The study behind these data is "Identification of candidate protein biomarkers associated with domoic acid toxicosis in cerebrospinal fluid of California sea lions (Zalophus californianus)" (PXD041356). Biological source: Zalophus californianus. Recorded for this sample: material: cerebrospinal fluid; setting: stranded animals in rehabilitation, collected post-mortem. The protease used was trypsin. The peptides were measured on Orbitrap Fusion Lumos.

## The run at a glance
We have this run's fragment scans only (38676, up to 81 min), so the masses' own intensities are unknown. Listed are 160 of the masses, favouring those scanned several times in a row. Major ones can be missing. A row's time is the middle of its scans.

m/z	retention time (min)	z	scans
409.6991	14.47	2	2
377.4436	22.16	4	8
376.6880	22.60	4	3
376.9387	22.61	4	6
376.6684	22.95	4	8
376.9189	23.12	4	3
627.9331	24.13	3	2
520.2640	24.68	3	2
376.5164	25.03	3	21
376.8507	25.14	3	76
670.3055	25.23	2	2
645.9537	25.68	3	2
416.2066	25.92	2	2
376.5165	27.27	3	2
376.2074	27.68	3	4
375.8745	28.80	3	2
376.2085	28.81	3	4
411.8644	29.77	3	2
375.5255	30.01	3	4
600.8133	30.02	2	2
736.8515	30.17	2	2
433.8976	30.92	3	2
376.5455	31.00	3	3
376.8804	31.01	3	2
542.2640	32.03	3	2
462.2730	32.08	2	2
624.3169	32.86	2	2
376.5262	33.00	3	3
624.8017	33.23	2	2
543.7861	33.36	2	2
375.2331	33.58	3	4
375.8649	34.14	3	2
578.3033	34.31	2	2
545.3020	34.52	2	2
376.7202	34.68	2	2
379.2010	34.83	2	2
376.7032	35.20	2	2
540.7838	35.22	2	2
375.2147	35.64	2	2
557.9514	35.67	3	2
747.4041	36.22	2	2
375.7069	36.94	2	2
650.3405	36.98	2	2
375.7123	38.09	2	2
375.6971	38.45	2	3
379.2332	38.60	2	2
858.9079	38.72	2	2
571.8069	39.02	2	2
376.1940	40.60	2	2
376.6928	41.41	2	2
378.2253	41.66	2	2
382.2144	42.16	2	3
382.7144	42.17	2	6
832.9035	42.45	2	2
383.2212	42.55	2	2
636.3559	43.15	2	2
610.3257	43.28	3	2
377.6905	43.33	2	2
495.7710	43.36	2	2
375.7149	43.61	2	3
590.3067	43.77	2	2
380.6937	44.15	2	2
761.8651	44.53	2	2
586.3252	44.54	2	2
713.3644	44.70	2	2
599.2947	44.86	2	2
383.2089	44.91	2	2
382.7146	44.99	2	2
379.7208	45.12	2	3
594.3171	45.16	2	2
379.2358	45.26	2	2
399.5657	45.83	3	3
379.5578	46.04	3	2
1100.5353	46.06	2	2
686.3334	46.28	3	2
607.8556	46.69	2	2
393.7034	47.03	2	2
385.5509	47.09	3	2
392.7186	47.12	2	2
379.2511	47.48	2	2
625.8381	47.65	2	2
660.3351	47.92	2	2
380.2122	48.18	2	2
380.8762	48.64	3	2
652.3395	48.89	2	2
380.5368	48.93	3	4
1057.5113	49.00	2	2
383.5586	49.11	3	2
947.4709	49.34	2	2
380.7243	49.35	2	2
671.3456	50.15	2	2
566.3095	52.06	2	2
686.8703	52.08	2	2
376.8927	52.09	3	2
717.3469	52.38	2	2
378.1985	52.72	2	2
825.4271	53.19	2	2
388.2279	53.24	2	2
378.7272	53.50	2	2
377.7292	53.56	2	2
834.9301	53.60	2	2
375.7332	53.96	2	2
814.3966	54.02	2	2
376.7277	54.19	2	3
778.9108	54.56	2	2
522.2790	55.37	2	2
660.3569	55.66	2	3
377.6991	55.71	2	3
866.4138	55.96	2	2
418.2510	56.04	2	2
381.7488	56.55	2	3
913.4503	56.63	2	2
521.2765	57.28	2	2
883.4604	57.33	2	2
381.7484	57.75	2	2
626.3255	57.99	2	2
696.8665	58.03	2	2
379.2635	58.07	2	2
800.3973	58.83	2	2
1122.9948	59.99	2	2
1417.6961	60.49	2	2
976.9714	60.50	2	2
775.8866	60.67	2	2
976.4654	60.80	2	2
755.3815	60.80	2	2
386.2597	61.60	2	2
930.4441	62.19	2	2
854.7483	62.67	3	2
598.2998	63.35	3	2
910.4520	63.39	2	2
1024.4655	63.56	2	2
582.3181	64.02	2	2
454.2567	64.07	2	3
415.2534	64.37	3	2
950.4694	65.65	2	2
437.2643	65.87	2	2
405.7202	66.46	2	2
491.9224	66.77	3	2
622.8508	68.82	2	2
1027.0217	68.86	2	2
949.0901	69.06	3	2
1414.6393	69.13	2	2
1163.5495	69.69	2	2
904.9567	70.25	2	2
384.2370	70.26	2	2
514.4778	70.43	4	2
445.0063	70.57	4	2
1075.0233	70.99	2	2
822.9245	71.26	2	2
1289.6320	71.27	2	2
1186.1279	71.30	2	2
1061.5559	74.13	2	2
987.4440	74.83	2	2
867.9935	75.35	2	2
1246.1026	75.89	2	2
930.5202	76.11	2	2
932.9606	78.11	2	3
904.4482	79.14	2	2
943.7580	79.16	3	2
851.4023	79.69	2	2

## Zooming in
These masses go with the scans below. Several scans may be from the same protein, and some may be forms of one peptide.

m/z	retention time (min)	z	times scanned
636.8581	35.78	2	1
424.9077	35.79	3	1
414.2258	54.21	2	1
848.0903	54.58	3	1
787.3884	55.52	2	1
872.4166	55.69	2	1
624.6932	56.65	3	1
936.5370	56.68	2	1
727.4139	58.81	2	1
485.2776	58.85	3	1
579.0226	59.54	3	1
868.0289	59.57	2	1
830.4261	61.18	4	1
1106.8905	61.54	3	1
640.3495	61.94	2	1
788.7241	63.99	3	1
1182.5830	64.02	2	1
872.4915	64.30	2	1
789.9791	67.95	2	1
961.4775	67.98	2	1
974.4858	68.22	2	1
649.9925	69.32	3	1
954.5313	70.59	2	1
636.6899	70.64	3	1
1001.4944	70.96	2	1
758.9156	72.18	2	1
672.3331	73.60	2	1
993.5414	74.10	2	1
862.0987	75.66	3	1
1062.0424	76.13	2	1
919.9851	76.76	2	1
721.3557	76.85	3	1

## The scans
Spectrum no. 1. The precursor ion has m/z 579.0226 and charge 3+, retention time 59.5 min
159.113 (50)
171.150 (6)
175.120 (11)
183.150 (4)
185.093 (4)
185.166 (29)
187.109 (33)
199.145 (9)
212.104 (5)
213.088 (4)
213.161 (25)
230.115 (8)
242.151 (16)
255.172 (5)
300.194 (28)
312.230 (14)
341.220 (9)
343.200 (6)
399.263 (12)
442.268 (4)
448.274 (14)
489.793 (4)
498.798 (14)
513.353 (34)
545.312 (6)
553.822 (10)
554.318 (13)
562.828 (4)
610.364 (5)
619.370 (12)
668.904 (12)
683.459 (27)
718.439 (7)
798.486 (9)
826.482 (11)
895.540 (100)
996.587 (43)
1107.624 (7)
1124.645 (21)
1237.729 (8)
Candidates, best first:
  SVIVVIQTPDGIPIKR: 99%
From: Complement C3 (C3, A0A6J2C6Z1)
Peak annotations:
ion	m/z
a2	159.113
int(VV-CO)	171.150
y1	175.120
int(PD-CO)	185.093
int(VI-CO)	185.166
b2	187.109
int(VV)	199.145
int(QT-H2O)	212.104
int(PD)	213.088
int(VI)	213.161
int(QT)	230.115
int(IQ)	242.151
b3	300.194
int(VIV)	312.230
int(VIQ)	341.220
int(IQT)	343.200
b4	399.263
int(VIQT)	442.268
y8^2	448.274
y9-H2O^2	489.793
y9^2	498.798
y4	513.353
y10-H2O^2	553.822
y10-NH3^2	554.318
y10^2	562.828
y11-H2O^2	610.364
y11^2	619.370
y12^2	668.904
y6	683.459
y13^2	718.439
y7	798.486
y8	895.540
y9	996.587
y10-NH3	1107.624
y10	1124.645
y11	1237.729

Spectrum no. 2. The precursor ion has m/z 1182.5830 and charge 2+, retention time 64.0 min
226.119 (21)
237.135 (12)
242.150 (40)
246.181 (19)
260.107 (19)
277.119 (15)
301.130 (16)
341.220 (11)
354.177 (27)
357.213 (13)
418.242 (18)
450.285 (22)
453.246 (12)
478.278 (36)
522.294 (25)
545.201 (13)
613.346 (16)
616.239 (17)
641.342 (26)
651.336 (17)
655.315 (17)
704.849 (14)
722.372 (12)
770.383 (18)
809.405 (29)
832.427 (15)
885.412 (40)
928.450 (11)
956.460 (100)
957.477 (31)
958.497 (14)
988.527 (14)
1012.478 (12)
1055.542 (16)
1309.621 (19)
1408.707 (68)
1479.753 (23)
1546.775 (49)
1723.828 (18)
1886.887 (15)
Candidates, best first:
  IQVHYEDAPQQVFSAEFEVK: 99%
From: Complement C3 (C3, A0A6J2C6Z1)
Peak annotations:
ion	m/z
int(PQ)	226.119
int(VH)	237.135
b2	242.150
y2	246.181
int(EF)	277.119
int(HY)	301.130
b3	341.220
int(PQQ)	354.177
y3-H2O	357.213
a4	450.285
int(PQQV)	453.246
b4	478.278
y4	522.294
int(HYED)	545.201
a5	613.346
b5	641.342
y5	651.336
b11^2	655.315
b12^2	704.849
y6	722.372
b6	770.383
y7	809.405
b7	885.412
a8	928.450
b8	956.460
y17^2	1012.478
y9	1055.542
b11	1309.621
y13	1479.753
y15	1723.828
y16	1886.887

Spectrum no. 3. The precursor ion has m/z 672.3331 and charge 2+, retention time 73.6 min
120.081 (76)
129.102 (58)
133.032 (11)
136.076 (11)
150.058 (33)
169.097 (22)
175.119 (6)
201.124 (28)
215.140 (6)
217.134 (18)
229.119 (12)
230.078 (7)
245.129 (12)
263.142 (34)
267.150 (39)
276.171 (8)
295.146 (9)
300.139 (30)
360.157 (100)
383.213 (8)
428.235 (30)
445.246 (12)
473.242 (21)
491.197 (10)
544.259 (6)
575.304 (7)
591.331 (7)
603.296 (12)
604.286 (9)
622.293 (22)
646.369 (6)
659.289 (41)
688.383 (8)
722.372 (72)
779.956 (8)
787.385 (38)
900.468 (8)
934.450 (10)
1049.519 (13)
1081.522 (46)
Candidates, best first:
  FFKPAMPFDLM: 99%
From: Complement C3 (C3, A0A6J2C6Z1)
Peak annotations:
ion	m/z
Imm-F	120.081
y1	150.058
int(PA)	169.097
int(DL-CO)	201.124
int(PF-CO)	217.134
int(DL)	229.119
int(PF)	245.129
y2	263.142
a2	267.150
int(FK)	276.171
b2	295.146
int(PAM)	300.139
y3-H2O	360.157
int(KPAM)	428.235
int(PFDL)	473.242
int(MPFD)	491.197
int(PAMPF)	544.259
b5	591.331
y5-H2O	604.286
y5	622.293
int(PAMPFD)	659.289
b6	722.372
y9	1049.519
b9	1081.522

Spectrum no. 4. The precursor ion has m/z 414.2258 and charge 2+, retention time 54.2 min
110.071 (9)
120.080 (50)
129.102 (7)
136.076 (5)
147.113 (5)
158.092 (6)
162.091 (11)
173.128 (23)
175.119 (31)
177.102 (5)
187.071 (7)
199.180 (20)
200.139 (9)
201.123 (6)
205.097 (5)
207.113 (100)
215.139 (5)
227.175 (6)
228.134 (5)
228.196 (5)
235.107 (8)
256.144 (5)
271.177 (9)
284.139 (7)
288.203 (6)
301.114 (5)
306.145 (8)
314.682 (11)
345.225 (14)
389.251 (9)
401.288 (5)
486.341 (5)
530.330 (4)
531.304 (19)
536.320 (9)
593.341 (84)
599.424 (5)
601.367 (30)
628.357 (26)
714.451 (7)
Candidates, best first:
  SFGFTLR: 99%
From: Delphilin (LOC113932380, A0A6J2EG07)
Peak annotations:
ion	m/z
Imm-F	120.080
y1-NH3	158.092
y1	175.119
int(FG-CO)	177.102
int(FG)	205.097
a2	207.113
int(TL)	215.139
b2	235.107
y2-NH3	271.177
y2	288.203
int(GFT)	306.145
y3	389.251
y4	536.320
y5	593.341

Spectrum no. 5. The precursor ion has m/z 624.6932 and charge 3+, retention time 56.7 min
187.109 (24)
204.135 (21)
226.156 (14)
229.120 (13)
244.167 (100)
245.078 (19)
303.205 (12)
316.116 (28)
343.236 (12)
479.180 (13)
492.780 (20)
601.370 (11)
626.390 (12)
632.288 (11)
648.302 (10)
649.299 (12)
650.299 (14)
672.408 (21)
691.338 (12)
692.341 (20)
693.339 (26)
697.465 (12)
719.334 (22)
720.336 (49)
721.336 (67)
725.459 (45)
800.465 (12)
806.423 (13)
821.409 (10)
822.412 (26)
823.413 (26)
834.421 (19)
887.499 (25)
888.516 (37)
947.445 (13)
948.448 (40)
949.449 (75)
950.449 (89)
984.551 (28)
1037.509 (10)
Candidates, best first:
  KVLLDGVYPSQANALVGK: 99%
From: Complement C3 (C3, A0A6J2C6Z1)
Peak annotations:
ion	m/z
y2-NH3	187.109
y2	204.135
y5^2	244.167
y3	303.205
y10^2	492.780
y6	601.370
b6	626.390
y7	672.408
a7	697.465
b7	725.459
y8	800.465
y9	887.499
b8	888.516
y10	984.551

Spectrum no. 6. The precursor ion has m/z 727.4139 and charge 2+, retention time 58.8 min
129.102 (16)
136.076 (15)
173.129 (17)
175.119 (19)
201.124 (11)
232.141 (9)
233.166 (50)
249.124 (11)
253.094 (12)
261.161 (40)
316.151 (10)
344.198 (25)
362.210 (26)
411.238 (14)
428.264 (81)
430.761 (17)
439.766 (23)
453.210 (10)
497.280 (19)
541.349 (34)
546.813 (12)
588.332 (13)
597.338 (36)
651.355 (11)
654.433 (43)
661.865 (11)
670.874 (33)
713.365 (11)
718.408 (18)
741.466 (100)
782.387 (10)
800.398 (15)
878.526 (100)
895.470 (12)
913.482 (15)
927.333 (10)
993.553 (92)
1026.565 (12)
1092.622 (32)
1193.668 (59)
Candidates, best first:
  IFTVDHSLLPVGR: 99%
From: Complement C3 (C3, A0A6J2C6Z1)
Peak annotations:
ion	m/z
int(TV-CO)	173.129
y1	175.119
int(TV)	201.124
y2	232.141
a2	233.166
int(FT)	249.124
int(DH)	253.094
b2	261.161
int(TVD)	316.151
b3-H2O	344.198
b3	362.210
y4-NH3	411.238
y4	428.264
y8-H2O^2	430.761
y8^2	439.766
int(TVDH)	453.210
y9^2	497.280
y5	541.349
y10^2	546.813
y11-H2O^2	588.332
y11^2	597.338
y6	654.433
y12-H2O^2	661.865
y12^2	670.874
b6	713.365
precursor-H2O^2	718.408
y7	741.466
b7-H2O	782.387
b7	800.398
y8	878.526
b8-H2O	895.470
b8	913.482
y9	993.553
b9	1026.565
y10	1092.622
y11	1193.668

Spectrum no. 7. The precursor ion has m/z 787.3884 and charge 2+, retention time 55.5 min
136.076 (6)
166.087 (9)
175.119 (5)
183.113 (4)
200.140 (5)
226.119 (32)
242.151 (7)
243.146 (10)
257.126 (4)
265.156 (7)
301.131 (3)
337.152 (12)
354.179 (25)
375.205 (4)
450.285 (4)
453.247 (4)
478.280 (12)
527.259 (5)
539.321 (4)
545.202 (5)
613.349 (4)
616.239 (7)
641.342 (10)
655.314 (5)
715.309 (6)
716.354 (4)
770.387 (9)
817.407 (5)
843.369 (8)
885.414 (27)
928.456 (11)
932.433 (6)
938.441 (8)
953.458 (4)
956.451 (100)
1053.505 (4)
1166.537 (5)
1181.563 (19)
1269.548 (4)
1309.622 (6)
Compared with scan 2, the neutral mass is about 790.39 Da lighter. The peaks in common include that scan's b2, b4, b5, b6, b7, b8, b11 and b11^2. Moved by the same mass: scan 2's y9 to 265.156 (y2 here).
Candidates, best first:
  IQVHYEDAPQQVF: 99%
From: Complement C3 (C3, A0A6J2C6Z1)
Peak annotations:
ion	m/z
Imm-Y	136.076
y1	166.087
int(PQ)	226.119
b2	242.151
int(QQ)	257.126
y2	265.156
int(HY)	301.131
int(PQQ)	354.179
y3-H2O	375.205
a4	450.285
int(PQQV)	453.247
b4	478.280
b9^2	527.259
int(HYED)	545.202
a5	613.349
b5	641.342
b11^2	655.314
b6	770.387
b7	885.414
a8	928.456
b8-H2O	938.441
b8	956.451
b9	1053.505
b10	1181.563
b11	1309.622

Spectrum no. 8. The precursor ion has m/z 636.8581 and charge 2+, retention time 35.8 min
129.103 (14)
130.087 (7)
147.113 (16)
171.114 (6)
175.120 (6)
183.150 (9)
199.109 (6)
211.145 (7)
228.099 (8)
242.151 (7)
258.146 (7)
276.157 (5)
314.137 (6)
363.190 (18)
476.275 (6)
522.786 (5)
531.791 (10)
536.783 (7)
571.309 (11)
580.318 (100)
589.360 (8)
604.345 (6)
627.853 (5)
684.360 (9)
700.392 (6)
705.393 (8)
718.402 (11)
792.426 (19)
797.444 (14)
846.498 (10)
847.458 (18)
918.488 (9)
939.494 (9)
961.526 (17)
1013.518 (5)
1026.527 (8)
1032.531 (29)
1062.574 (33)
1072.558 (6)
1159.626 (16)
Candidates, best first:
  IPTDKELISEK: 99%
From: Complement C3 (C3, A0A6J2C6Z1)
Peak annotations:
ion	m/z
y1-H2O	129.103
y1-NH3	130.087
y1	147.113
int(PT-CO)	171.114
a2	183.150
int(PT)	199.109
b2	211.145
y2-H2O	258.146
y2	276.157
int(PTD)	314.137
y3	363.190
y4	476.275
y9-H2O^2	522.786
y9^2	531.791
y10-H2O^2	571.309
y10^2	580.318
y5	589.360
precursor-H2O^2	627.853
b6	684.360
y6-H2O	700.392
y6	718.402
b7	797.444
y7	846.498
y8	961.526
y9	1062.574
y10	1159.626
Another precursor seems to contribute: SSASFSTTAVSAR (2+), giving y1 175.120, y6 604.345, y7 705.393, y8 792.426, y9 939.494, y10 1026.527

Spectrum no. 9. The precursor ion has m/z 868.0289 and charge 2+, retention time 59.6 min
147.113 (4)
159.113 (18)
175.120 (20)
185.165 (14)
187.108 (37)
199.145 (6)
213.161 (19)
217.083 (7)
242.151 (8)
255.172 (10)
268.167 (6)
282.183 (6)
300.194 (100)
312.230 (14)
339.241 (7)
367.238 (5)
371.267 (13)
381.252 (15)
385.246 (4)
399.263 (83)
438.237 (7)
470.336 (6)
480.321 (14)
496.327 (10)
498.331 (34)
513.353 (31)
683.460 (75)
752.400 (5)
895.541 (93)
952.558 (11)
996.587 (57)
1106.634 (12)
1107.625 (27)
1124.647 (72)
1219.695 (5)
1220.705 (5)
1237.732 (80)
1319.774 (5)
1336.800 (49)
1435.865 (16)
The same neutral mass as scan 1, in a different charge state and at about the same time. The peaks in common include scan 1's b4, y1, y4, y6, y8, y9, y10 and y11.
Candidates, best first:
  SVIVVIQTPDGIPIKR: 99%
From: Complement C3 (C3, A0A6J2C6Z1)
Peak annotations:
ion	m/z
a2	159.113
y1	175.120
int(VI-CO)	185.165
b2	187.108
int(VV)	199.145
int(VI)	213.161
int(IQ)	242.151
int(GIP)	268.167
b3-H2O	282.183
b3	300.194
int(VIV)	312.230
int(PIK)	339.241
a4	371.267
b4-H2O	381.252
b4	399.263
a5	470.336
b5-H2O	480.321
y4-NH3	496.327
b5	498.331
y4	513.353
y6	683.460
y8	895.541
y9	996.587
y10-H2O	1106.634
y10-NH3	1107.625
y10	1124.647
y11-NH3	1220.705
y11	1237.732
b13	1319.774
y12	1336.800
y13	1435.865

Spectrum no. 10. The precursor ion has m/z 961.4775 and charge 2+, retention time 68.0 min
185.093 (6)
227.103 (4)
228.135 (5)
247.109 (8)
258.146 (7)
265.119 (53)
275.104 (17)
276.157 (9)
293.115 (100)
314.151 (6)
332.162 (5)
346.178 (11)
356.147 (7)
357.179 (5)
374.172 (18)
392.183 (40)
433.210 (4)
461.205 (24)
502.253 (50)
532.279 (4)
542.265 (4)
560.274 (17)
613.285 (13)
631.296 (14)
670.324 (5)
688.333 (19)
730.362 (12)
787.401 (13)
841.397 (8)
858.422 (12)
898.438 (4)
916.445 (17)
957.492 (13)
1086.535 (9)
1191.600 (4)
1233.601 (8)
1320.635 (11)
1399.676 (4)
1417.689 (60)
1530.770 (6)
Candidates, best first:
  EYVLPSFEVQVEPEEK: 99%
From: Complement C3 (C3, A0A6J2C6Z1)
Peak annotations:
ion	m/z
int(PS)	185.093
int(EP)	227.103
int(VQ)	228.135
y2-H2O	258.146
a2	265.119
b2-H2O	275.104
y2	276.157
b2	293.115
int(PSF-H2O)	314.151
int(PSF)	332.162
int(EPE)	356.147
int(EVQ)	357.179
b3-H2O	374.172
b3	392.183
int(PSFE)	461.205
y4	502.253
int(PSFEV)	560.274
y5-H2O	613.285
y5	631.296
int(PSFEVQ)	688.333
y6	730.362
y7-NH3	841.397
y7	858.422
y8	957.492
y9	1086.535
y10	1233.601
y11	1320.635
y12-H2O	1399.676
y12	1417.689
y13	1530.770

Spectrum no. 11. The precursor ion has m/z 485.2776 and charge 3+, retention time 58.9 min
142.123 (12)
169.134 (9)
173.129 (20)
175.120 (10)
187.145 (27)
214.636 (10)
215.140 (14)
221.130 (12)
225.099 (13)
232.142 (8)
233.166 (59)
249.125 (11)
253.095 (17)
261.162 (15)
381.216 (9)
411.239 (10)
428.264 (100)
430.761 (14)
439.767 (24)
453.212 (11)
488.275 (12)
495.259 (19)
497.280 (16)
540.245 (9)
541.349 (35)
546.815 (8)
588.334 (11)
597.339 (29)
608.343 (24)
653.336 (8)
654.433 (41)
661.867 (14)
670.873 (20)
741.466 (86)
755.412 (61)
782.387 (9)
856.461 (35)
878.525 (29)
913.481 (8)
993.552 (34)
Same neutral mass as scan 6, at another charge and at about the same time. The peaks in common include that scan's y7, y8, y8^2, y9, y9^2, y10^2, y11^2 and y12^2.
Candidates, best first:
  IFTVDHSLLPVGR: 99%
From: Complement C3 (C3, A0A6J2C6Z1)
Peak annotations:
ion	m/z
y1	175.120
y4^2	214.636
int(FT-CO)	221.130
int(HS)	225.099
y2	232.142
a2	233.166
int(FT)	249.125
int(DH)	253.095
b2	261.162
y4-NH3	411.239
y4	428.264
y8-H2O^2	430.761
y8^2	439.767
int(TVDH)	453.212
y9-H2O^2	488.275
y9^2	497.280
y5	541.349
y10^2	546.815
y11-H2O^2	588.334
y11^2	597.339
y6	654.433
y12-H2O^2	661.867
y12^2	670.873
y7	741.466
b7-H2O	782.387
y8	878.525
b8	913.481
y9	993.552

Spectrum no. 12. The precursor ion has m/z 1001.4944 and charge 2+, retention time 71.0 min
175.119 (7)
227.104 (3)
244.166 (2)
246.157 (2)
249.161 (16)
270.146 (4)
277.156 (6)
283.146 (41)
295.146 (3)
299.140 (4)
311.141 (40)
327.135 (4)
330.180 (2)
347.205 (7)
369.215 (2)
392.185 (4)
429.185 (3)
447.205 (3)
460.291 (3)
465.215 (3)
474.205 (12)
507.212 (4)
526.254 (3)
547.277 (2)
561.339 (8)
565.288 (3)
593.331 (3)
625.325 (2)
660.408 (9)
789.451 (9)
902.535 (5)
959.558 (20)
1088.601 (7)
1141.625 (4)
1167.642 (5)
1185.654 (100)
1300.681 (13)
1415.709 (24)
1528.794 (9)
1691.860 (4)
Candidates, best first:
  FYYIDDPEGLEVTITAR: 99%
From: Complement C3 (C3, A0A6J2C6Z1)
Peak annotations:
ion	m/z
y1	175.119
int(PE)	227.104
y2	246.157
int(YI-CO)	249.161
int(YI)	277.156
a2	283.146
int(YY-CO)	299.140
b2	311.141
int(YY)	327.135
y3-NH3	330.180
y3	347.205
int(YID)	392.185
y4	460.291
b3	474.205
int(YIDD)	507.212
int(PEGLE)	526.254
y5	561.339
y11^2	593.331
int(PEGLEV)	625.325
y6	660.408
y7	789.451
y8	902.535
y9	959.558
y10	1088.601
y11-H2O	1167.642
y11	1185.654
y12	1300.681
y13	1415.709
y14	1528.794
y15	1691.860

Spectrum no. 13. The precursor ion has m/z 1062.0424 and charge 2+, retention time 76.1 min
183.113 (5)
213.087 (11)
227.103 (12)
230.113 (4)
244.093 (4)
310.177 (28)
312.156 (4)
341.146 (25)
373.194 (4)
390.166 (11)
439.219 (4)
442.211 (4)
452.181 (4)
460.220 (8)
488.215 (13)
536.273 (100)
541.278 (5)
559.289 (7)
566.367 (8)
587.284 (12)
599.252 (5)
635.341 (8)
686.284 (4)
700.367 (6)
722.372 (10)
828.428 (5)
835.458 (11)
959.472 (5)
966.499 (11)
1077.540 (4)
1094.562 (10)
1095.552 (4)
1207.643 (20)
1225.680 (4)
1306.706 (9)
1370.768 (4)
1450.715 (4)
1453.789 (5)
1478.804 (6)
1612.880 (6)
Candidates, best first:
  LSEPDQFVLQMLSVPEYK: 99%
From: Delphilin (LOC113932380, A0A6J2EG07)
Peak annotations:
ion	m/z
b2-H2O	183.113
int(PD)	213.087
int(EP)	227.103
int(DQ)	244.093
y2	310.177
b3-H2O	312.156
int(PDQ)	341.146
int(LQM)	373.194
int(PEY)	390.166
y3	439.219
int(QMLS)	460.220
int(PDQF)	488.215
y4	536.273
int(PDQFV)	587.284
y5	635.341
int(PDQFVL)	700.367
y6	722.372
y7	835.458
y8	966.499
y9-NH3	1077.540
y9	1094.562
y10	1207.643
y11	1306.706
y12	1453.789

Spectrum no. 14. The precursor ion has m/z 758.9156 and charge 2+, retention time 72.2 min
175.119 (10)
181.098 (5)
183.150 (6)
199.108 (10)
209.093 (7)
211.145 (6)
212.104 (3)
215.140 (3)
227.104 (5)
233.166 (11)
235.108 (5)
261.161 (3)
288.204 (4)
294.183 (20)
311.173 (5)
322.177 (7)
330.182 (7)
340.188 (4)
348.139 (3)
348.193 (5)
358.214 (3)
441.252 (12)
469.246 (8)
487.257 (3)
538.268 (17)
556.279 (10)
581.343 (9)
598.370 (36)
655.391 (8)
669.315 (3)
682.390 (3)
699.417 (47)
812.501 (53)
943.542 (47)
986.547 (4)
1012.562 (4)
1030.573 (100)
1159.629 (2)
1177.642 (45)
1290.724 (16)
Candidates, best first:
  EPLFSMITPNVLR: 99%
From: Complement C3 (C3, A0A6J2C6Z1)
Peak annotations:
ion	m/z
y1	175.119
int(PL-CO)	183.150
a2	199.108
b2-H2O	209.093
int(PL)	211.145
int(PN)	212.104
int(IT)	215.140
b2	227.104
int(LF-CO)	233.166
int(FS)	235.108
int(LF)	261.161
y2	288.204
int(PNV)	311.173
b3-H2O	322.177
int(LFS-H2O)	330.182
b3	340.188
int(LFS)	348.193
int(PLF)	358.214
b4-H2O	469.246
b4	487.257
b5-H2O	556.279
y5-NH3	581.343
y5	598.370
y6-NH3	682.390
y6	699.417
y7	812.501
y8	943.542
y9-H2O	1012.562
y9	1030.573
y10-H2O	1159.629
y10	1177.642
y11	1290.724

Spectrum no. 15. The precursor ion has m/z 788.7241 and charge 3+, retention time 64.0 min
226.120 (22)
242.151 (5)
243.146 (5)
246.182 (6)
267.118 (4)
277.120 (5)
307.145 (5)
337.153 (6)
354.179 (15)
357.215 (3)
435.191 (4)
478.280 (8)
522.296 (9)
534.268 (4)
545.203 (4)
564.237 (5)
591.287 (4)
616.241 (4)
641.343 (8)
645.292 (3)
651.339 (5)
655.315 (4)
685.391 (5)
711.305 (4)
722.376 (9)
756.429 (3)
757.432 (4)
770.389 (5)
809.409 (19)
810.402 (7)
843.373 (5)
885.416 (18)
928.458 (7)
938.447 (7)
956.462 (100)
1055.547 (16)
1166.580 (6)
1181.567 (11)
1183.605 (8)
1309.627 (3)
Same neutral mass as scan 2, at another charge and at about the same time. Shared peaks include scan 2's b11, b11^2, y2, y4, y5, y6, y7 and y9.
Candidates, best first:
  IQVHYEDAPQQVFSAEFEVK: 99%
From: Complement C3 (C3, A0A6J2C6Z1)
Peak annotations:
ion	m/z
int(PQ)	226.120
b2	242.151
y2	246.182
int(EF)	277.120
int(PQQ)	354.179
y3-H2O	357.215
int(FSAE)	435.191
b4	478.280
y4	522.296
int(HYED)	545.203
b10^2	591.287
b5	641.343
y5	651.339
b11^2	655.315
y6	722.376
b6	770.389
y7	809.409
b7	885.416
a8	928.458
b8-H2O	938.447
b8	956.462
y9	1055.547
y10-NH3	1166.580
b10	1181.567
y10	1183.605
b11	1309.627

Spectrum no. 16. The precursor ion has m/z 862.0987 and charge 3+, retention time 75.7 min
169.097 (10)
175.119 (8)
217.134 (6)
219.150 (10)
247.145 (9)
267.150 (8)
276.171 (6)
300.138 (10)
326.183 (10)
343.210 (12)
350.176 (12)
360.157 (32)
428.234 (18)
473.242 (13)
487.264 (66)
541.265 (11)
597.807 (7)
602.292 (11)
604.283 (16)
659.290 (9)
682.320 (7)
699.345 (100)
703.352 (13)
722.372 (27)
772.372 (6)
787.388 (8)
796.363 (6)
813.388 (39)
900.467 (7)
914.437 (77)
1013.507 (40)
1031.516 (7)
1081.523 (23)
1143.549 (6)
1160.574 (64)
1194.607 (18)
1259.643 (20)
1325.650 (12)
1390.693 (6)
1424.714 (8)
Relative to scan 3, this peptide measures about 1240.62 Da heavier. The peaks in common include that scan's b6 and b9. Moved by the same mass: scan 3's y1 to 1390.693 (y13 here).
Candidates, best first:
  FFKPAMPFDLMVFVTNPDGSPAR: 99%
From: Complement C3 (C3, A0A6J2C6Z1)
Peak annotations:
ion	m/z
int(PA)	169.097
y1	175.119
int(VF-CO)	219.150
int(VF)	247.145
a2	267.150
int(FK)	276.171
int(PAM)	300.138
y3-NH3	326.183
y3	343.210
y7^2	350.176
int(PFD)	360.157
int(KPAM)	428.234
int(PFDL)	473.242
y5	487.264
b9^2	541.265
b10^2	597.807
y6	602.292
int(PFDLM)	604.283
int(PAMPFD)	659.290
y7-NH3	682.320
y7	699.345
int(PFDLMV)	703.352
b6	722.372
y8-NH3	796.363
y8	813.388
y9	914.437
y10	1013.507
b9	1081.523
y11-NH3	1143.549
y11	1160.574
b10	1194.607
y12	1259.643
b11	1325.650
y13	1390.693
b12	1424.714

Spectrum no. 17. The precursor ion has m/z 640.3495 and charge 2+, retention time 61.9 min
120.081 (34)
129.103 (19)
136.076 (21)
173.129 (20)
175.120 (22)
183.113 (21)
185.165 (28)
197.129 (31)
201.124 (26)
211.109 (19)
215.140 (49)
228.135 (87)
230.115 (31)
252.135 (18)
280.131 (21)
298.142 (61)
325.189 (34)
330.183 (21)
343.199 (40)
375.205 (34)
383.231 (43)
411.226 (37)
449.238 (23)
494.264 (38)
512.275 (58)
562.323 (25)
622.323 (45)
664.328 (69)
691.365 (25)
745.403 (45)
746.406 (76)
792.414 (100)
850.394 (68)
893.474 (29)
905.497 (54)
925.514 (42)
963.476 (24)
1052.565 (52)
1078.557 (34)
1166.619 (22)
Candidates, best first:
  INFLTELNSTK: 99%
From: Delphilin (LOC113932380, A0A6J2EG07)
Peak annotations:
ion	m/z
Imm-F	120.081
y1-H2O	129.103
b2-NH3	211.109
b2	228.135
b3	375.205
y4	449.238
y5	562.323
y6	691.365
y7	792.414
y8	905.497
y9	1052.565
y10	1166.619

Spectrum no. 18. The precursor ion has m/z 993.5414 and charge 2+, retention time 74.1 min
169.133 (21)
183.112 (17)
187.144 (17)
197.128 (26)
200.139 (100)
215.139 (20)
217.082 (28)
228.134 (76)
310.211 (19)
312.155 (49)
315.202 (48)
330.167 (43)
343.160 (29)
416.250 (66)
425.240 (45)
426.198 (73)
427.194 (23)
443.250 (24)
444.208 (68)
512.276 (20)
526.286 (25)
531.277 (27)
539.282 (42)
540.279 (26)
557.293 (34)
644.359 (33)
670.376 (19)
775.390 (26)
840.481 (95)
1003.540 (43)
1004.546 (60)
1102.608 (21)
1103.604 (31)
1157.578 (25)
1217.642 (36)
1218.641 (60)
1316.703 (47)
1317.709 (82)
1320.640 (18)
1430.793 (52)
Candidates, best first:
  NIDTLIVDVYPVLDTPAK: 90%
From: Delphilin (LOC113932380, A0A6J2EG07)
Peak annotations:
ion	m/z
int(PV-CO)	169.133
int(TL-CO)	187.144
int(PV)	197.128
a2	200.139
int(TL)	215.139
int(DT)	217.082
b2	228.134
int(PVL)	310.211
int(IDT-H2O)	312.155
y3	315.202
int(IDT)	330.167
b3	343.160
y4	416.250
int(PVLD)	425.240
b4-H2O	426.198
int(IDTL)	443.250
b4	444.208
int(PVLDT)	526.286
y5	531.277
b5-H2O	539.282
b5	557.293
y6	644.359
b6	670.376
y8	840.481
y9	1003.540
y10	1102.608
y11	1217.642
y12	1316.703

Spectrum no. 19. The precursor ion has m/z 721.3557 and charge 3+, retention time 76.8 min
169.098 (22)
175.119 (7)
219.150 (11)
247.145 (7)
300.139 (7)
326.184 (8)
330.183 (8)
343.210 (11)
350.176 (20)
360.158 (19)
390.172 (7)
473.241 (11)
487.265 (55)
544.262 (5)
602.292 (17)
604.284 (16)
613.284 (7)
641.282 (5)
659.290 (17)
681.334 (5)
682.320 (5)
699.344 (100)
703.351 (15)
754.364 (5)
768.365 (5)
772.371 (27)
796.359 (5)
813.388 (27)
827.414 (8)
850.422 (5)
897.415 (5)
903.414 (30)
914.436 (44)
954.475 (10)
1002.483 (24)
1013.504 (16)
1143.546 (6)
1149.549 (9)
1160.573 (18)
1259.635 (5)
Relative to scan 16, this peptide measures about 422.23 Da lighter. Recurring here: scan 16's y6, y7, y7^2, y8, y9, y10, y11 and y12. Shifted by that mass: scan 16's b6 to 300.139 (b3 here), b9 to 659.290 (b6 here), b10 to 772.371 (b7 here), b11 to 903.414 (b8 here), b12 to 1002.483 (b9 here).
Candidates, best first:
  PAMPFDLMVFVTNPDGSPAR: 99%
From: Complement C3 (C3, A0A6J2C6Z1)
Peak annotations:
ion	m/z
b2	169.098
y1	175.119
int(VF-CO)	219.150
int(VF)	247.145
b3	300.139
y3-NH3	326.184
y3	343.210
y7^2	350.176
int(PFD)	360.158
int(PFDL)	473.241
y5	487.265
b5	544.262
y6	602.292
int(PFDLM)	604.284
b6-H2O	641.282
b6	659.290
y7-H2O	681.334
y7-NH3	682.320
y7	699.344
int(PFDLMV)	703.351
b7-H2O	754.364
b7	772.371
y8-NH3	796.359
y8	813.388
y9-NH3	897.415
b8	903.414
y9	914.436
b9	1002.483
y10	1013.504
y11-NH3	1143.546
b10	1149.549
y11	1160.573
y12	1259.635

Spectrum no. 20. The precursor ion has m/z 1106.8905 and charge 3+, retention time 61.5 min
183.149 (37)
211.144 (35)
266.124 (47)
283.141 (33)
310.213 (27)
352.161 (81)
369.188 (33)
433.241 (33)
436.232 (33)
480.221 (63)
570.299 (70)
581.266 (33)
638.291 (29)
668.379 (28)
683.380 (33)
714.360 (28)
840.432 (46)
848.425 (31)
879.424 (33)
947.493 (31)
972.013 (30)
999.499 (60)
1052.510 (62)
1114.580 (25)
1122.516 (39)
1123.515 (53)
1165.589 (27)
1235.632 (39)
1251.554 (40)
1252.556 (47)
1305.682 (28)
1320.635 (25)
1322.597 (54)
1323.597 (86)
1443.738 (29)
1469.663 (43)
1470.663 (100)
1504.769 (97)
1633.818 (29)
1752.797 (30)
Candidates, best first:
  LGNQETVVLEAHDLNQNTEVTVTVHDFPAK: 60%
From: Complement C3 (C3, A0A6J2C6Z1), if the peptide is right
Peak annotations:
ion	m/z
y6	714.360
y10	1114.580
y13	1443.738
b15	1633.818
Another precursor seems to contribute: AMLSGPGQFAENETNEVNFR (2+), giving y3 436.232, y9 1122.516, y10 1251.554, y11 1322.597, y12 1469.663

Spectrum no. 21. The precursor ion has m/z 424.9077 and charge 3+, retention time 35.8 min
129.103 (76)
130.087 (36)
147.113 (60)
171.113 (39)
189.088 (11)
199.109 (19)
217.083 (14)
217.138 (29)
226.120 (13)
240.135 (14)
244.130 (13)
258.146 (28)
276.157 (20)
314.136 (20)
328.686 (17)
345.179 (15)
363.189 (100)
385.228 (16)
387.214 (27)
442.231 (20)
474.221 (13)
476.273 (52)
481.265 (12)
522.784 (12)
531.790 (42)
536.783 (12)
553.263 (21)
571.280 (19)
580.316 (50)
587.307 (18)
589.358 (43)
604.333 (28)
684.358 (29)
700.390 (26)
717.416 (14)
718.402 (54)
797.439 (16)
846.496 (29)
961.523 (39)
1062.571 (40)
Same neutral mass as scan 8, at another charge and at about the same time. Shared peaks include scan 8's y4, y5, y6, y7, y8, y9, y9^2 and y10^2.
Candidates, best first:
  IPTDKELISEK: 99%
From: Complement C3 (C3, A0A6J2C6Z1)
Peak annotations:
ion	m/z
y1-H2O	129.103
y1-NH3	130.087
y1	147.113
int(PT-CO)	171.113
int(TD-CO)	189.088
int(PT)	199.109
int(TD)	217.083
int(DK)	244.130
y2-H2O	258.146
y2	276.157
int(PTD)	314.136
y3-H2O	345.179
y3	363.189
y10^3	387.214
int(PTDK)	442.231
int(TDKE)	474.221
y4	476.273
y8^2	481.265
y9-H2O^2	522.784
y9^2	531.790
y10^2	580.316
y5	589.358
b6	684.358
y6-H2O	700.390
y6	718.402
b7	797.439
y7	846.496
y8	961.523
y9	1062.571

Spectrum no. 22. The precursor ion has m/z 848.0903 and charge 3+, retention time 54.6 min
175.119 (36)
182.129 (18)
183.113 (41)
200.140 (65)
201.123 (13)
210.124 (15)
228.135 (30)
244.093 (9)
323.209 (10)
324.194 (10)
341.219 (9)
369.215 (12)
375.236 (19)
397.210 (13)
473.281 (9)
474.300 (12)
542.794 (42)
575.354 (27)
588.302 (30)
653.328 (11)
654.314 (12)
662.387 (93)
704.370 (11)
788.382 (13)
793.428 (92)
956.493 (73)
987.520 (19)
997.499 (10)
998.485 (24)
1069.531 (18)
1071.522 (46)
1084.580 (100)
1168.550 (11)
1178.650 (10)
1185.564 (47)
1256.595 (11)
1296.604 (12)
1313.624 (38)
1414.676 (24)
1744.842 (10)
Candidates, best first:
  QVLSNEKTDLTGANDYMSTVTVR: 99%
From: Complement C3 (C3, A0A6J2C6Z1)
Peak annotations:
ion	m/z
y1	175.119
int(LS-H2O)	183.113
a2	200.140
int(LS)	201.123
b2-H2O	210.124
b2	228.135
int(NE)	244.093
b3-H2O	323.209
b3-NH3	324.194
b3	341.219
y3	375.236
y7^2	397.210
y4	474.300
y5	575.354
b6-H2O	653.328
b6-NH3	654.314
y6	662.387
y7	793.428
y8	956.493
b9-H2O	997.499
b9-NH3	998.485
y9	1071.522
y10-NH3	1168.550
y10	1185.564
y11	1256.595
y12-NH3	1296.604
y12	1313.624
y13	1414.676

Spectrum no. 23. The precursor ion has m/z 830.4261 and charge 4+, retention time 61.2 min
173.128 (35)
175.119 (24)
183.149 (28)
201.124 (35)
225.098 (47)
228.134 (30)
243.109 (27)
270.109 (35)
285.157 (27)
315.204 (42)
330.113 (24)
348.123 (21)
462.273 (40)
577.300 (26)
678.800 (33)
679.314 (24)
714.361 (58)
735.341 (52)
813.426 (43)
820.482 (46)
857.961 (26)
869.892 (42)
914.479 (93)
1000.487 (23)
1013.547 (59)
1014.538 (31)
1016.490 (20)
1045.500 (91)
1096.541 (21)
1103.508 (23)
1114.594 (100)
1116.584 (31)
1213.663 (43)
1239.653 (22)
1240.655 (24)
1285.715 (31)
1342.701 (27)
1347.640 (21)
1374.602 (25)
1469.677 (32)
Candidates, best first:
  LGNQETVVLEAHDLNQNTEVTVTVHDFPAK: 90%
From: Complement C3 (C3, A0A6J2C6Z1)
Peak annotations:
ion	m/z
y2-NH3	201.124
b3	285.157
y3	315.204
y4	462.273
y5	577.300
y6	714.361
y7	813.426
y8	914.479
y9	1013.547
y10	1114.594
y11	1213.663
y12	1342.701

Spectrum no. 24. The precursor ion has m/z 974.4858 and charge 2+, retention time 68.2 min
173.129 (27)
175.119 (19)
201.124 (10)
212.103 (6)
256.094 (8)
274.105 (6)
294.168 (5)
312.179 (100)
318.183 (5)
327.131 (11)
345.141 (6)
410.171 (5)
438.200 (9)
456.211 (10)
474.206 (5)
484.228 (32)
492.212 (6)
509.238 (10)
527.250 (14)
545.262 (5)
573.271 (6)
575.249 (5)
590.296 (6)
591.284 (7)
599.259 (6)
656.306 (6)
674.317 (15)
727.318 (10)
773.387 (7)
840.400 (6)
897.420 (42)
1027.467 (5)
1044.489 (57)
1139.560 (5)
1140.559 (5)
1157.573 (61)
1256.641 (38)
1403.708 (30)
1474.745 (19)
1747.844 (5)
Candidates, best first:
  TVDGTAFVIFGIQDGDHR: 99%
From: Complement C3 (C3, A0A6J2C6Z1)
Peak annotations:
ion	m/z
a2	173.129
y1	175.119
b2	201.124
int(DGT-H2O)	256.094
int(DGT)	274.105
y2-H2O	294.168
y2	312.179
int(AFV)	318.183
int(DGTA)	345.141
b5-H2O	456.211
y4	484.228
b6-H2O	527.250
b6	545.262
y5	599.259
b7-H2O	674.317
y6	727.318
b8-H2O	773.387
y7	840.400
y8	897.420
y9-NH3	1027.467
y9	1044.489
y10-H2O	1139.560
y10-H2O isotope	1140.559
y10	1157.573
y11	1256.641
y12	1403.708
y13	1474.745
y16	1747.844

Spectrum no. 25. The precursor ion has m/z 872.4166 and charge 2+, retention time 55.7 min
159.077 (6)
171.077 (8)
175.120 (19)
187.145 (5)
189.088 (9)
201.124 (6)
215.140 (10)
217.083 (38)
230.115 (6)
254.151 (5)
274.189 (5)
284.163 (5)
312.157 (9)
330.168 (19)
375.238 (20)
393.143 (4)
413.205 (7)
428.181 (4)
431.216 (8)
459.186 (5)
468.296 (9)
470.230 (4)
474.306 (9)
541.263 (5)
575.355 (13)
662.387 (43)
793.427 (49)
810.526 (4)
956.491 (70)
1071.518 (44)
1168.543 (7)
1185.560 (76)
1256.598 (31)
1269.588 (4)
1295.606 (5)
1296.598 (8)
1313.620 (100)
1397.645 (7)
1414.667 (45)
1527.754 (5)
Against scan 22, this peptide measures about 798.43 Da lighter. Shared peaks include that scan's y6, y7, y8, y9, y10, y11, y12 and y13.
Candidates, best first:
  TDLTGANDYMSTVTVR: 99%
From: Complement C3 (C3, A0A6J2C6Z1)
Peak annotations:
ion	m/z
int(TG)	159.077
y1	175.120
int(LT-CO)	187.145
a2	189.088
int(TV)	201.124
int(LT)	215.140
b2	217.083
int(TGA)	230.115
y2	274.189
b3-H2O	312.157
b3	330.168
y3	375.238
int(NDY)	393.143
b4-H2O	413.205
b4	431.216
b5-H2O	470.230
y4	474.306
b6-H2O	541.263
y5	575.355
y6	662.387
y7	793.427
y8	956.491
y9	1071.518
y10-NH3	1168.543
y10	1185.560
y11	1256.598
y12-H2O	1295.606
y12-NH3	1296.598
y12	1313.620
y13-NH3	1397.645
y13	1414.667
y14	1527.754

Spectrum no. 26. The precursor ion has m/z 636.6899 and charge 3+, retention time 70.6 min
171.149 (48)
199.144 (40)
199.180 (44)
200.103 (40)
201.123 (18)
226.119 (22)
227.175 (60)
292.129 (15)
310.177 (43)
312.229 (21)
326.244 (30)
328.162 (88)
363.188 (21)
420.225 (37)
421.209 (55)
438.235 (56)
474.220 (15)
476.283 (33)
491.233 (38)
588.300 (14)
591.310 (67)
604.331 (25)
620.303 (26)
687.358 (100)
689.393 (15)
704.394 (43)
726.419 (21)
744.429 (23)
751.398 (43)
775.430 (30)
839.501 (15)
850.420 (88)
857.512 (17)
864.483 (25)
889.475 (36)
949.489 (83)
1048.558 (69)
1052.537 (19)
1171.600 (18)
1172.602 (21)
Candidates, best first:
  VVLISPQSGYLFIQTDK: 90%
From: Complement C3 (C3, A0A6J2C6Z1)
Peak annotations:
ion	m/z
a2	171.149
b2	199.144
b3	312.229
y3	363.188
y4-NH3	474.220
y5	604.331
y6	751.398
y7	864.483
y10	1171.600
y10 isotope	1172.602
Another precursor seems to contribute: EYKPLIIYNAIDSLTR (3+), giving b3 421.209, y4 476.283, y5 591.310, y6 704.394, b6 744.429, y7 775.430, b7 857.512, y8 889.475, y9 1052.537

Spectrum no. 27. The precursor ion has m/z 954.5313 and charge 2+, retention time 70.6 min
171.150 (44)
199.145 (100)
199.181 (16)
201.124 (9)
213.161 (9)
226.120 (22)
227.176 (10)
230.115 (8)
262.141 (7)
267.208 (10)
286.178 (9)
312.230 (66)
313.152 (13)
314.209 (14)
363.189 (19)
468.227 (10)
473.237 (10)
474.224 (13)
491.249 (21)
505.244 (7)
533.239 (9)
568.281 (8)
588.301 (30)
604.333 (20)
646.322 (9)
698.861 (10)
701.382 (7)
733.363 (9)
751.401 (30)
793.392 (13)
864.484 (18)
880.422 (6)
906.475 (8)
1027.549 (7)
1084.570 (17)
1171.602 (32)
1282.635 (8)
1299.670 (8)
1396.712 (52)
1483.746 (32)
Same neutral mass as scan 26, at another charge and at about the same time. Recurring here: that scan's b2, b3, y3, y5, y6, y7 and y10.
Candidates, best first:
  VVLISPQSGYLFIQTDK: 99%
From: Complement C3 (C3, A0A6J2C6Z1)
Peak annotations:
ion	m/z
a2	171.150
b2	199.145
int(LI-CO)	199.181
int(IS)	201.124
int(VL)	213.161
int(PQ)	226.120
int(LI)	227.176
int(QT)	230.115
y2	262.141
b3	312.230
int(SPQ)	313.152
int(LIS)	314.209
y3	363.189
y4-H2O	473.237
y4-NH3	474.224
y4	491.249
int(PQSGY)	533.239
y5	604.333
int(PQSGYL)	646.322
y12^2	698.861
y6	751.401
y7	864.484
y8	1027.549
y9	1084.570
y10	1171.602
y11-NH3	1282.635
y11	1299.670
y12	1396.712
y13	1483.746

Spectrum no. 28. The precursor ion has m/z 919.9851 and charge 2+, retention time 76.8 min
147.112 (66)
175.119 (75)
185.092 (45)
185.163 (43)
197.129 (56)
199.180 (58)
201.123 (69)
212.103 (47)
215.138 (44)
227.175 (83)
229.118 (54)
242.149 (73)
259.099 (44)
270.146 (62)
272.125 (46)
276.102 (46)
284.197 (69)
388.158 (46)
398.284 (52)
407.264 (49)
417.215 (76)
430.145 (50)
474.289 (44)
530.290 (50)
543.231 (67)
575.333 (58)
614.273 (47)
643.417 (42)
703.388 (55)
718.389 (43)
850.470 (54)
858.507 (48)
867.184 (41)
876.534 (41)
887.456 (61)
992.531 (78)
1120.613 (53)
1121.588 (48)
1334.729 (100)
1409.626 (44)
Candidates, best first:
  GNSFVTIQAAFGATVVEK: 99%
From: Complement C3 (C3, A0A6J2C6Z1)
Peak annotations:
ion	m/z
y1	147.112
b3	259.099
b4-H2O	388.158
y4	474.289
y5	575.333
y7	703.388
y8	850.470
y10	992.531
y11	1120.613
y13	1334.729

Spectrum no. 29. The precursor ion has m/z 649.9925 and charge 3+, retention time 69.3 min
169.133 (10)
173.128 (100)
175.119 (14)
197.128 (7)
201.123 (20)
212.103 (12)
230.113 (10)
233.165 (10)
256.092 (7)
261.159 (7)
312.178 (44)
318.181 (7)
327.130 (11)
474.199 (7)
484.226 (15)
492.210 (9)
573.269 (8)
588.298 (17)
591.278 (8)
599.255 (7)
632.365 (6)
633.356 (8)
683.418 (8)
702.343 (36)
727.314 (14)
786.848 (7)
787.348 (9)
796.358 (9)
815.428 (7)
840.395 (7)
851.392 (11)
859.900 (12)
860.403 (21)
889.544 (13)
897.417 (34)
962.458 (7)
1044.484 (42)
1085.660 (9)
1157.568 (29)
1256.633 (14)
The same neutral mass as scan 24, in a different charge state. The peaks in common include that scan's y4, y5, y6, y7, y8, y9, y10 and y11.
Candidates, best first:
  TVDGTAFVIFGIQDGDHR: 99%
From: Complement C3 (C3, A0A6J2C6Z1)
Peak annotations:
ion	m/z
a2	173.128
y1	175.119
b2	201.123
int(GTA-H2O)	212.103
int(GTA)	230.113
int(IF-CO)	233.165
int(IF)	261.159
y2	312.178
int(AFV)	318.181
y4	484.226
y5	599.255
y6	727.314
y7	840.395
y8	897.417
y9	1044.484
y10	1157.568
y11	1256.633

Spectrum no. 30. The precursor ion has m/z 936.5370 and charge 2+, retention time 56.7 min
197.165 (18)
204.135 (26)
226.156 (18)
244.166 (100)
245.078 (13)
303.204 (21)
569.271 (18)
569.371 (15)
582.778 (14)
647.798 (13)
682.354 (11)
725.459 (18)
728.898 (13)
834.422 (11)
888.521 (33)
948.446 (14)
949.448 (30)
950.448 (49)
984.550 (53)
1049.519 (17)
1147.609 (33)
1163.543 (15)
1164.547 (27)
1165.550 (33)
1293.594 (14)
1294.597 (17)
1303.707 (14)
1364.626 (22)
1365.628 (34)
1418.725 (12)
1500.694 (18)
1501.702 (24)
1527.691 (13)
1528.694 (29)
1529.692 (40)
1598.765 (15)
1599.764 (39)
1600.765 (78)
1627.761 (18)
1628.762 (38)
Same neutral mass as scan 5, at another charge and at about the same time. The peaks in common include that scan's b7, b8, y2, y3 and y10.
Candidates, best first:
  KVLLDGVYPSQANALVGK: 90%
From: Complement C3 (C3, A0A6J2C6Z1)
Peak annotations:
ion	m/z
y2	204.135
y3	303.204
int(PSQANA)	569.271
b5	569.371
b7	725.459
b14^2	728.898
b8	888.521
y10	984.550
y11	1147.609
y13	1303.707
y14	1418.725

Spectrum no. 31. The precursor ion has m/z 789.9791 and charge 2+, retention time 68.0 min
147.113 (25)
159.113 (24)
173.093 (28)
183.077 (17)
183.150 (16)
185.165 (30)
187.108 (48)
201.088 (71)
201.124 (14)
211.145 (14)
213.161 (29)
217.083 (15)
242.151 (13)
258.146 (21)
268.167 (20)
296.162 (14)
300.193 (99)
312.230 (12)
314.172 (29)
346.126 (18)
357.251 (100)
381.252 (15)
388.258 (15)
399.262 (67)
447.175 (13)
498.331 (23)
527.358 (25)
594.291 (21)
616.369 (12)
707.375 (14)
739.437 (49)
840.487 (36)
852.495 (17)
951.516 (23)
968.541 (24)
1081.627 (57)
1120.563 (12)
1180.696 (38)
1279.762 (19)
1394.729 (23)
Relative to scan 9, this peptide measures about 156.10 Da lighter. Shared peaks include scan 9's b2, b3, b4 and b5. Moved by the same mass: that scan's y4 to 357.251 (y3 here), y6 to 527.358 (y5 here), y8 to 739.437 (y7 here), y9 to 840.487 (y8 here), y10 to 968.541 (y9 here).
Candidates, best first:
  SVIVVIQTPDGIPIK: 99%
From: Complement C3 (C3, A0A6J2C6Z1)
Peak annotations:
ion	m/z
y1	147.113
a2	159.113
int(IP-CO)	183.150
int(VI-CO)	185.165
b2	187.108
int(IP)	211.145
int(VI)	213.161
int(IQ)	242.151
int(GIP)	268.167
b3	300.193
int(VIV)	312.230
y3	357.251
b4-H2O	381.252
b4	399.262
b5	498.331
y5	527.358
y7	739.437
y8	840.487
y9-NH3	951.516
y9	968.541
y10	1081.627
y11	1180.696
y12	1279.762
Another precursor seems to contribute: EAIVTSEELGQDLEHVEVLQK (3+), giving b2 201.088, b3 314.172, y3 388.258, y5 616.369, y7 852.495, y12 1394.729

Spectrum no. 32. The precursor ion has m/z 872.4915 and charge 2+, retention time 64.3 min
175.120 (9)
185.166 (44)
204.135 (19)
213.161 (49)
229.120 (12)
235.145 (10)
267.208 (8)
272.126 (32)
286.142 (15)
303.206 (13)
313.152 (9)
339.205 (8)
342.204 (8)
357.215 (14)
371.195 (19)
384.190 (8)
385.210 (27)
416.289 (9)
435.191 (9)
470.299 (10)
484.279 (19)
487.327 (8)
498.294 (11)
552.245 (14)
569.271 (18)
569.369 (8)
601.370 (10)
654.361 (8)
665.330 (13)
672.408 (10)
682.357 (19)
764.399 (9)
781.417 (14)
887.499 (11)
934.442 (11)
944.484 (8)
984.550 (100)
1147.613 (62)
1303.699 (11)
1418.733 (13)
Compared with scan 5, this peptide measures about 128.09 Da lighter. Shared peaks include scan 5's y2, y3, y6, y7, y9 and y10. Shifted by that mass: scan 5's b6 to 498.294 (b5 here).
Candidates, best first:
  VLLDGVYPSQANALVGK: 99%
From: Complement C3 (C3, A0A6J2C6Z1)
Peak annotations:
ion	m/z
a2	185.166
y2	204.135
b2	213.161
int(LD)	229.120
int(DGV)	272.126
int(LDG)	286.142
y3	303.206
int(PSQ)	313.152
int(LLD)	342.204
int(PSQA)	384.190
int(LDGV)	385.210
y4	416.289
int(DGVY)	435.191
y5-NH3	470.299
y5	487.327
b5	498.294
int(PSQANA)	569.271
y6	601.370
y7	672.408
y9	887.499
y10	984.550
y11	1147.613
y13	1303.699
y14	1418.733

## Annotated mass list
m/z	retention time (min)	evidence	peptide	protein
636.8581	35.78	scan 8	IPTDKELISEK	Complement C3 (A0A6J2C6Z1)
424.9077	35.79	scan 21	IPTDKELISEK	Complement C3 (A0A6J2C6Z1)
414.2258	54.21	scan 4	SFGFTLR	Delphilin (A0A6J2EG07)
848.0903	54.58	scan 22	QVLSNEKTDLTGANDYMSTVTVR	Complement C3 (A0A6J2C6Z1)
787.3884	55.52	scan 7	IQVHYEDAPQQVF	Complement C3 (A0A6J2C6Z1)
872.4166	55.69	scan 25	TDLTGANDYMSTVTVR	Complement C3 (A0A6J2C6Z1)
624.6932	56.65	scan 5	KVLLDGVYPSQANALVGK	Complement C3 (A0A6J2C6Z1)
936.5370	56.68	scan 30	KVLLDGVYPSQANALVGK	Complement C3 (A0A6J2C6Z1)
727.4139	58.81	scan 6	IFTVDHSLLPVGR	Complement C3 (A0A6J2C6Z1)
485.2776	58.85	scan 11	IFTVDHSLLPVGR	Complement C3 (A0A6J2C6Z1)
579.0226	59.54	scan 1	SVIVVIQTPDGIPIKR	Complement C3 (A0A6J2C6Z1)
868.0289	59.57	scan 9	SVIVVIQTPDGIPIKR	Complement C3 (A0A6J2C6Z1)
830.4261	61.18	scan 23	LGNQETVVLEAHDLNQNTEVTVTVHDFPAK	Complement C3 (A0A6J2C6Z1)
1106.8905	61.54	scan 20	LGNQETVVLEAHDLNQNTEVTVTVHDFPAK (uncertain)	Complement C3 (A0A6J2C6Z1), if the peptide is right
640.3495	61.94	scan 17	INFLTELNSTK	Delphilin (A0A6J2EG07)
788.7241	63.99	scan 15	IQVHYEDAPQQVFSAEFEVK	Complement C3 (A0A6J2C6Z1)
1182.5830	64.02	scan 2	IQVHYEDAPQQVFSAEFEVK	Complement C3 (A0A6J2C6Z1)
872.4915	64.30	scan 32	VLLDGVYPSQANALVGK	Complement C3 (A0A6J2C6Z1)
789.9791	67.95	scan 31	SVIVVIQTPDGIPIK	Complement C3 (A0A6J2C6Z1)
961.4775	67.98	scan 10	EYVLPSFEVQVEPEEK	Complement C3 (A0A6J2C6Z1)
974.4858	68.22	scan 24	TVDGTAFVIFGIQDGDHR	Complement C3 (A0A6J2C6Z1)
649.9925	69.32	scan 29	TVDGTAFVIFGIQDGDHR	Complement C3 (A0A6J2C6Z1)
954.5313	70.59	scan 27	VVLISPQSGYLFIQTDK	Complement C3 (A0A6J2C6Z1)
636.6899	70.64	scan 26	VVLISPQSGYLFIQTDK	Complement C3 (A0A6J2C6Z1)
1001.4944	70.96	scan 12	FYYIDDPEGLEVTITAR	Complement C3 (A0A6J2C6Z1)
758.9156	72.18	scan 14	EPLFSMITPNVLR	Complement C3 (A0A6J2C6Z1)
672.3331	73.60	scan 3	FFKPAMPFDLM	Complement C3 (A0A6J2C6Z1)
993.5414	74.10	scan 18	NIDTLIVDVYPVLDTPAK	Delphilin (A0A6J2EG07)
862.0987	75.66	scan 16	FFKPAMPFDLMVFVTNPDGSPAR	Complement C3 (A0A6J2C6Z1)
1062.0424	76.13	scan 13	LSEPDQFVLQMLSVPEYK	Delphilin (A0A6J2EG07)
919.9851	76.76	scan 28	GNSFVTIQAAFGATVVEK	Complement C3 (A0A6J2C6Z1)
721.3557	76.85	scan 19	PAMPFDLMVFVTNPDGSPAR	Complement C3 (A0A6J2C6Z1)

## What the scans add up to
- Scans 1, 2, 3, 5, 6, 7, 8, 9, 10, 11, 12, 14, 15, 16, 19, 21, 22, 23, 24, 25, 26, 27, 28, 29, 30, 31 and 32: 20 peptides of Complement C3 (C3, A0A6J2C6Z1). These scans cover residues 22-64, 66-134, 147-175, 204-256, 262-279, 303-320 and 361-383 of its 1661 residues. Scan 20 may belong here too.
- Scans 4, 13, 17 and 18: 4 peptides of Delphilin (LOC113932380, A0A6J2EG07). These scans cover residues 284-290, 420-437, 962-979 and 1047-1057 of its 1213 residues.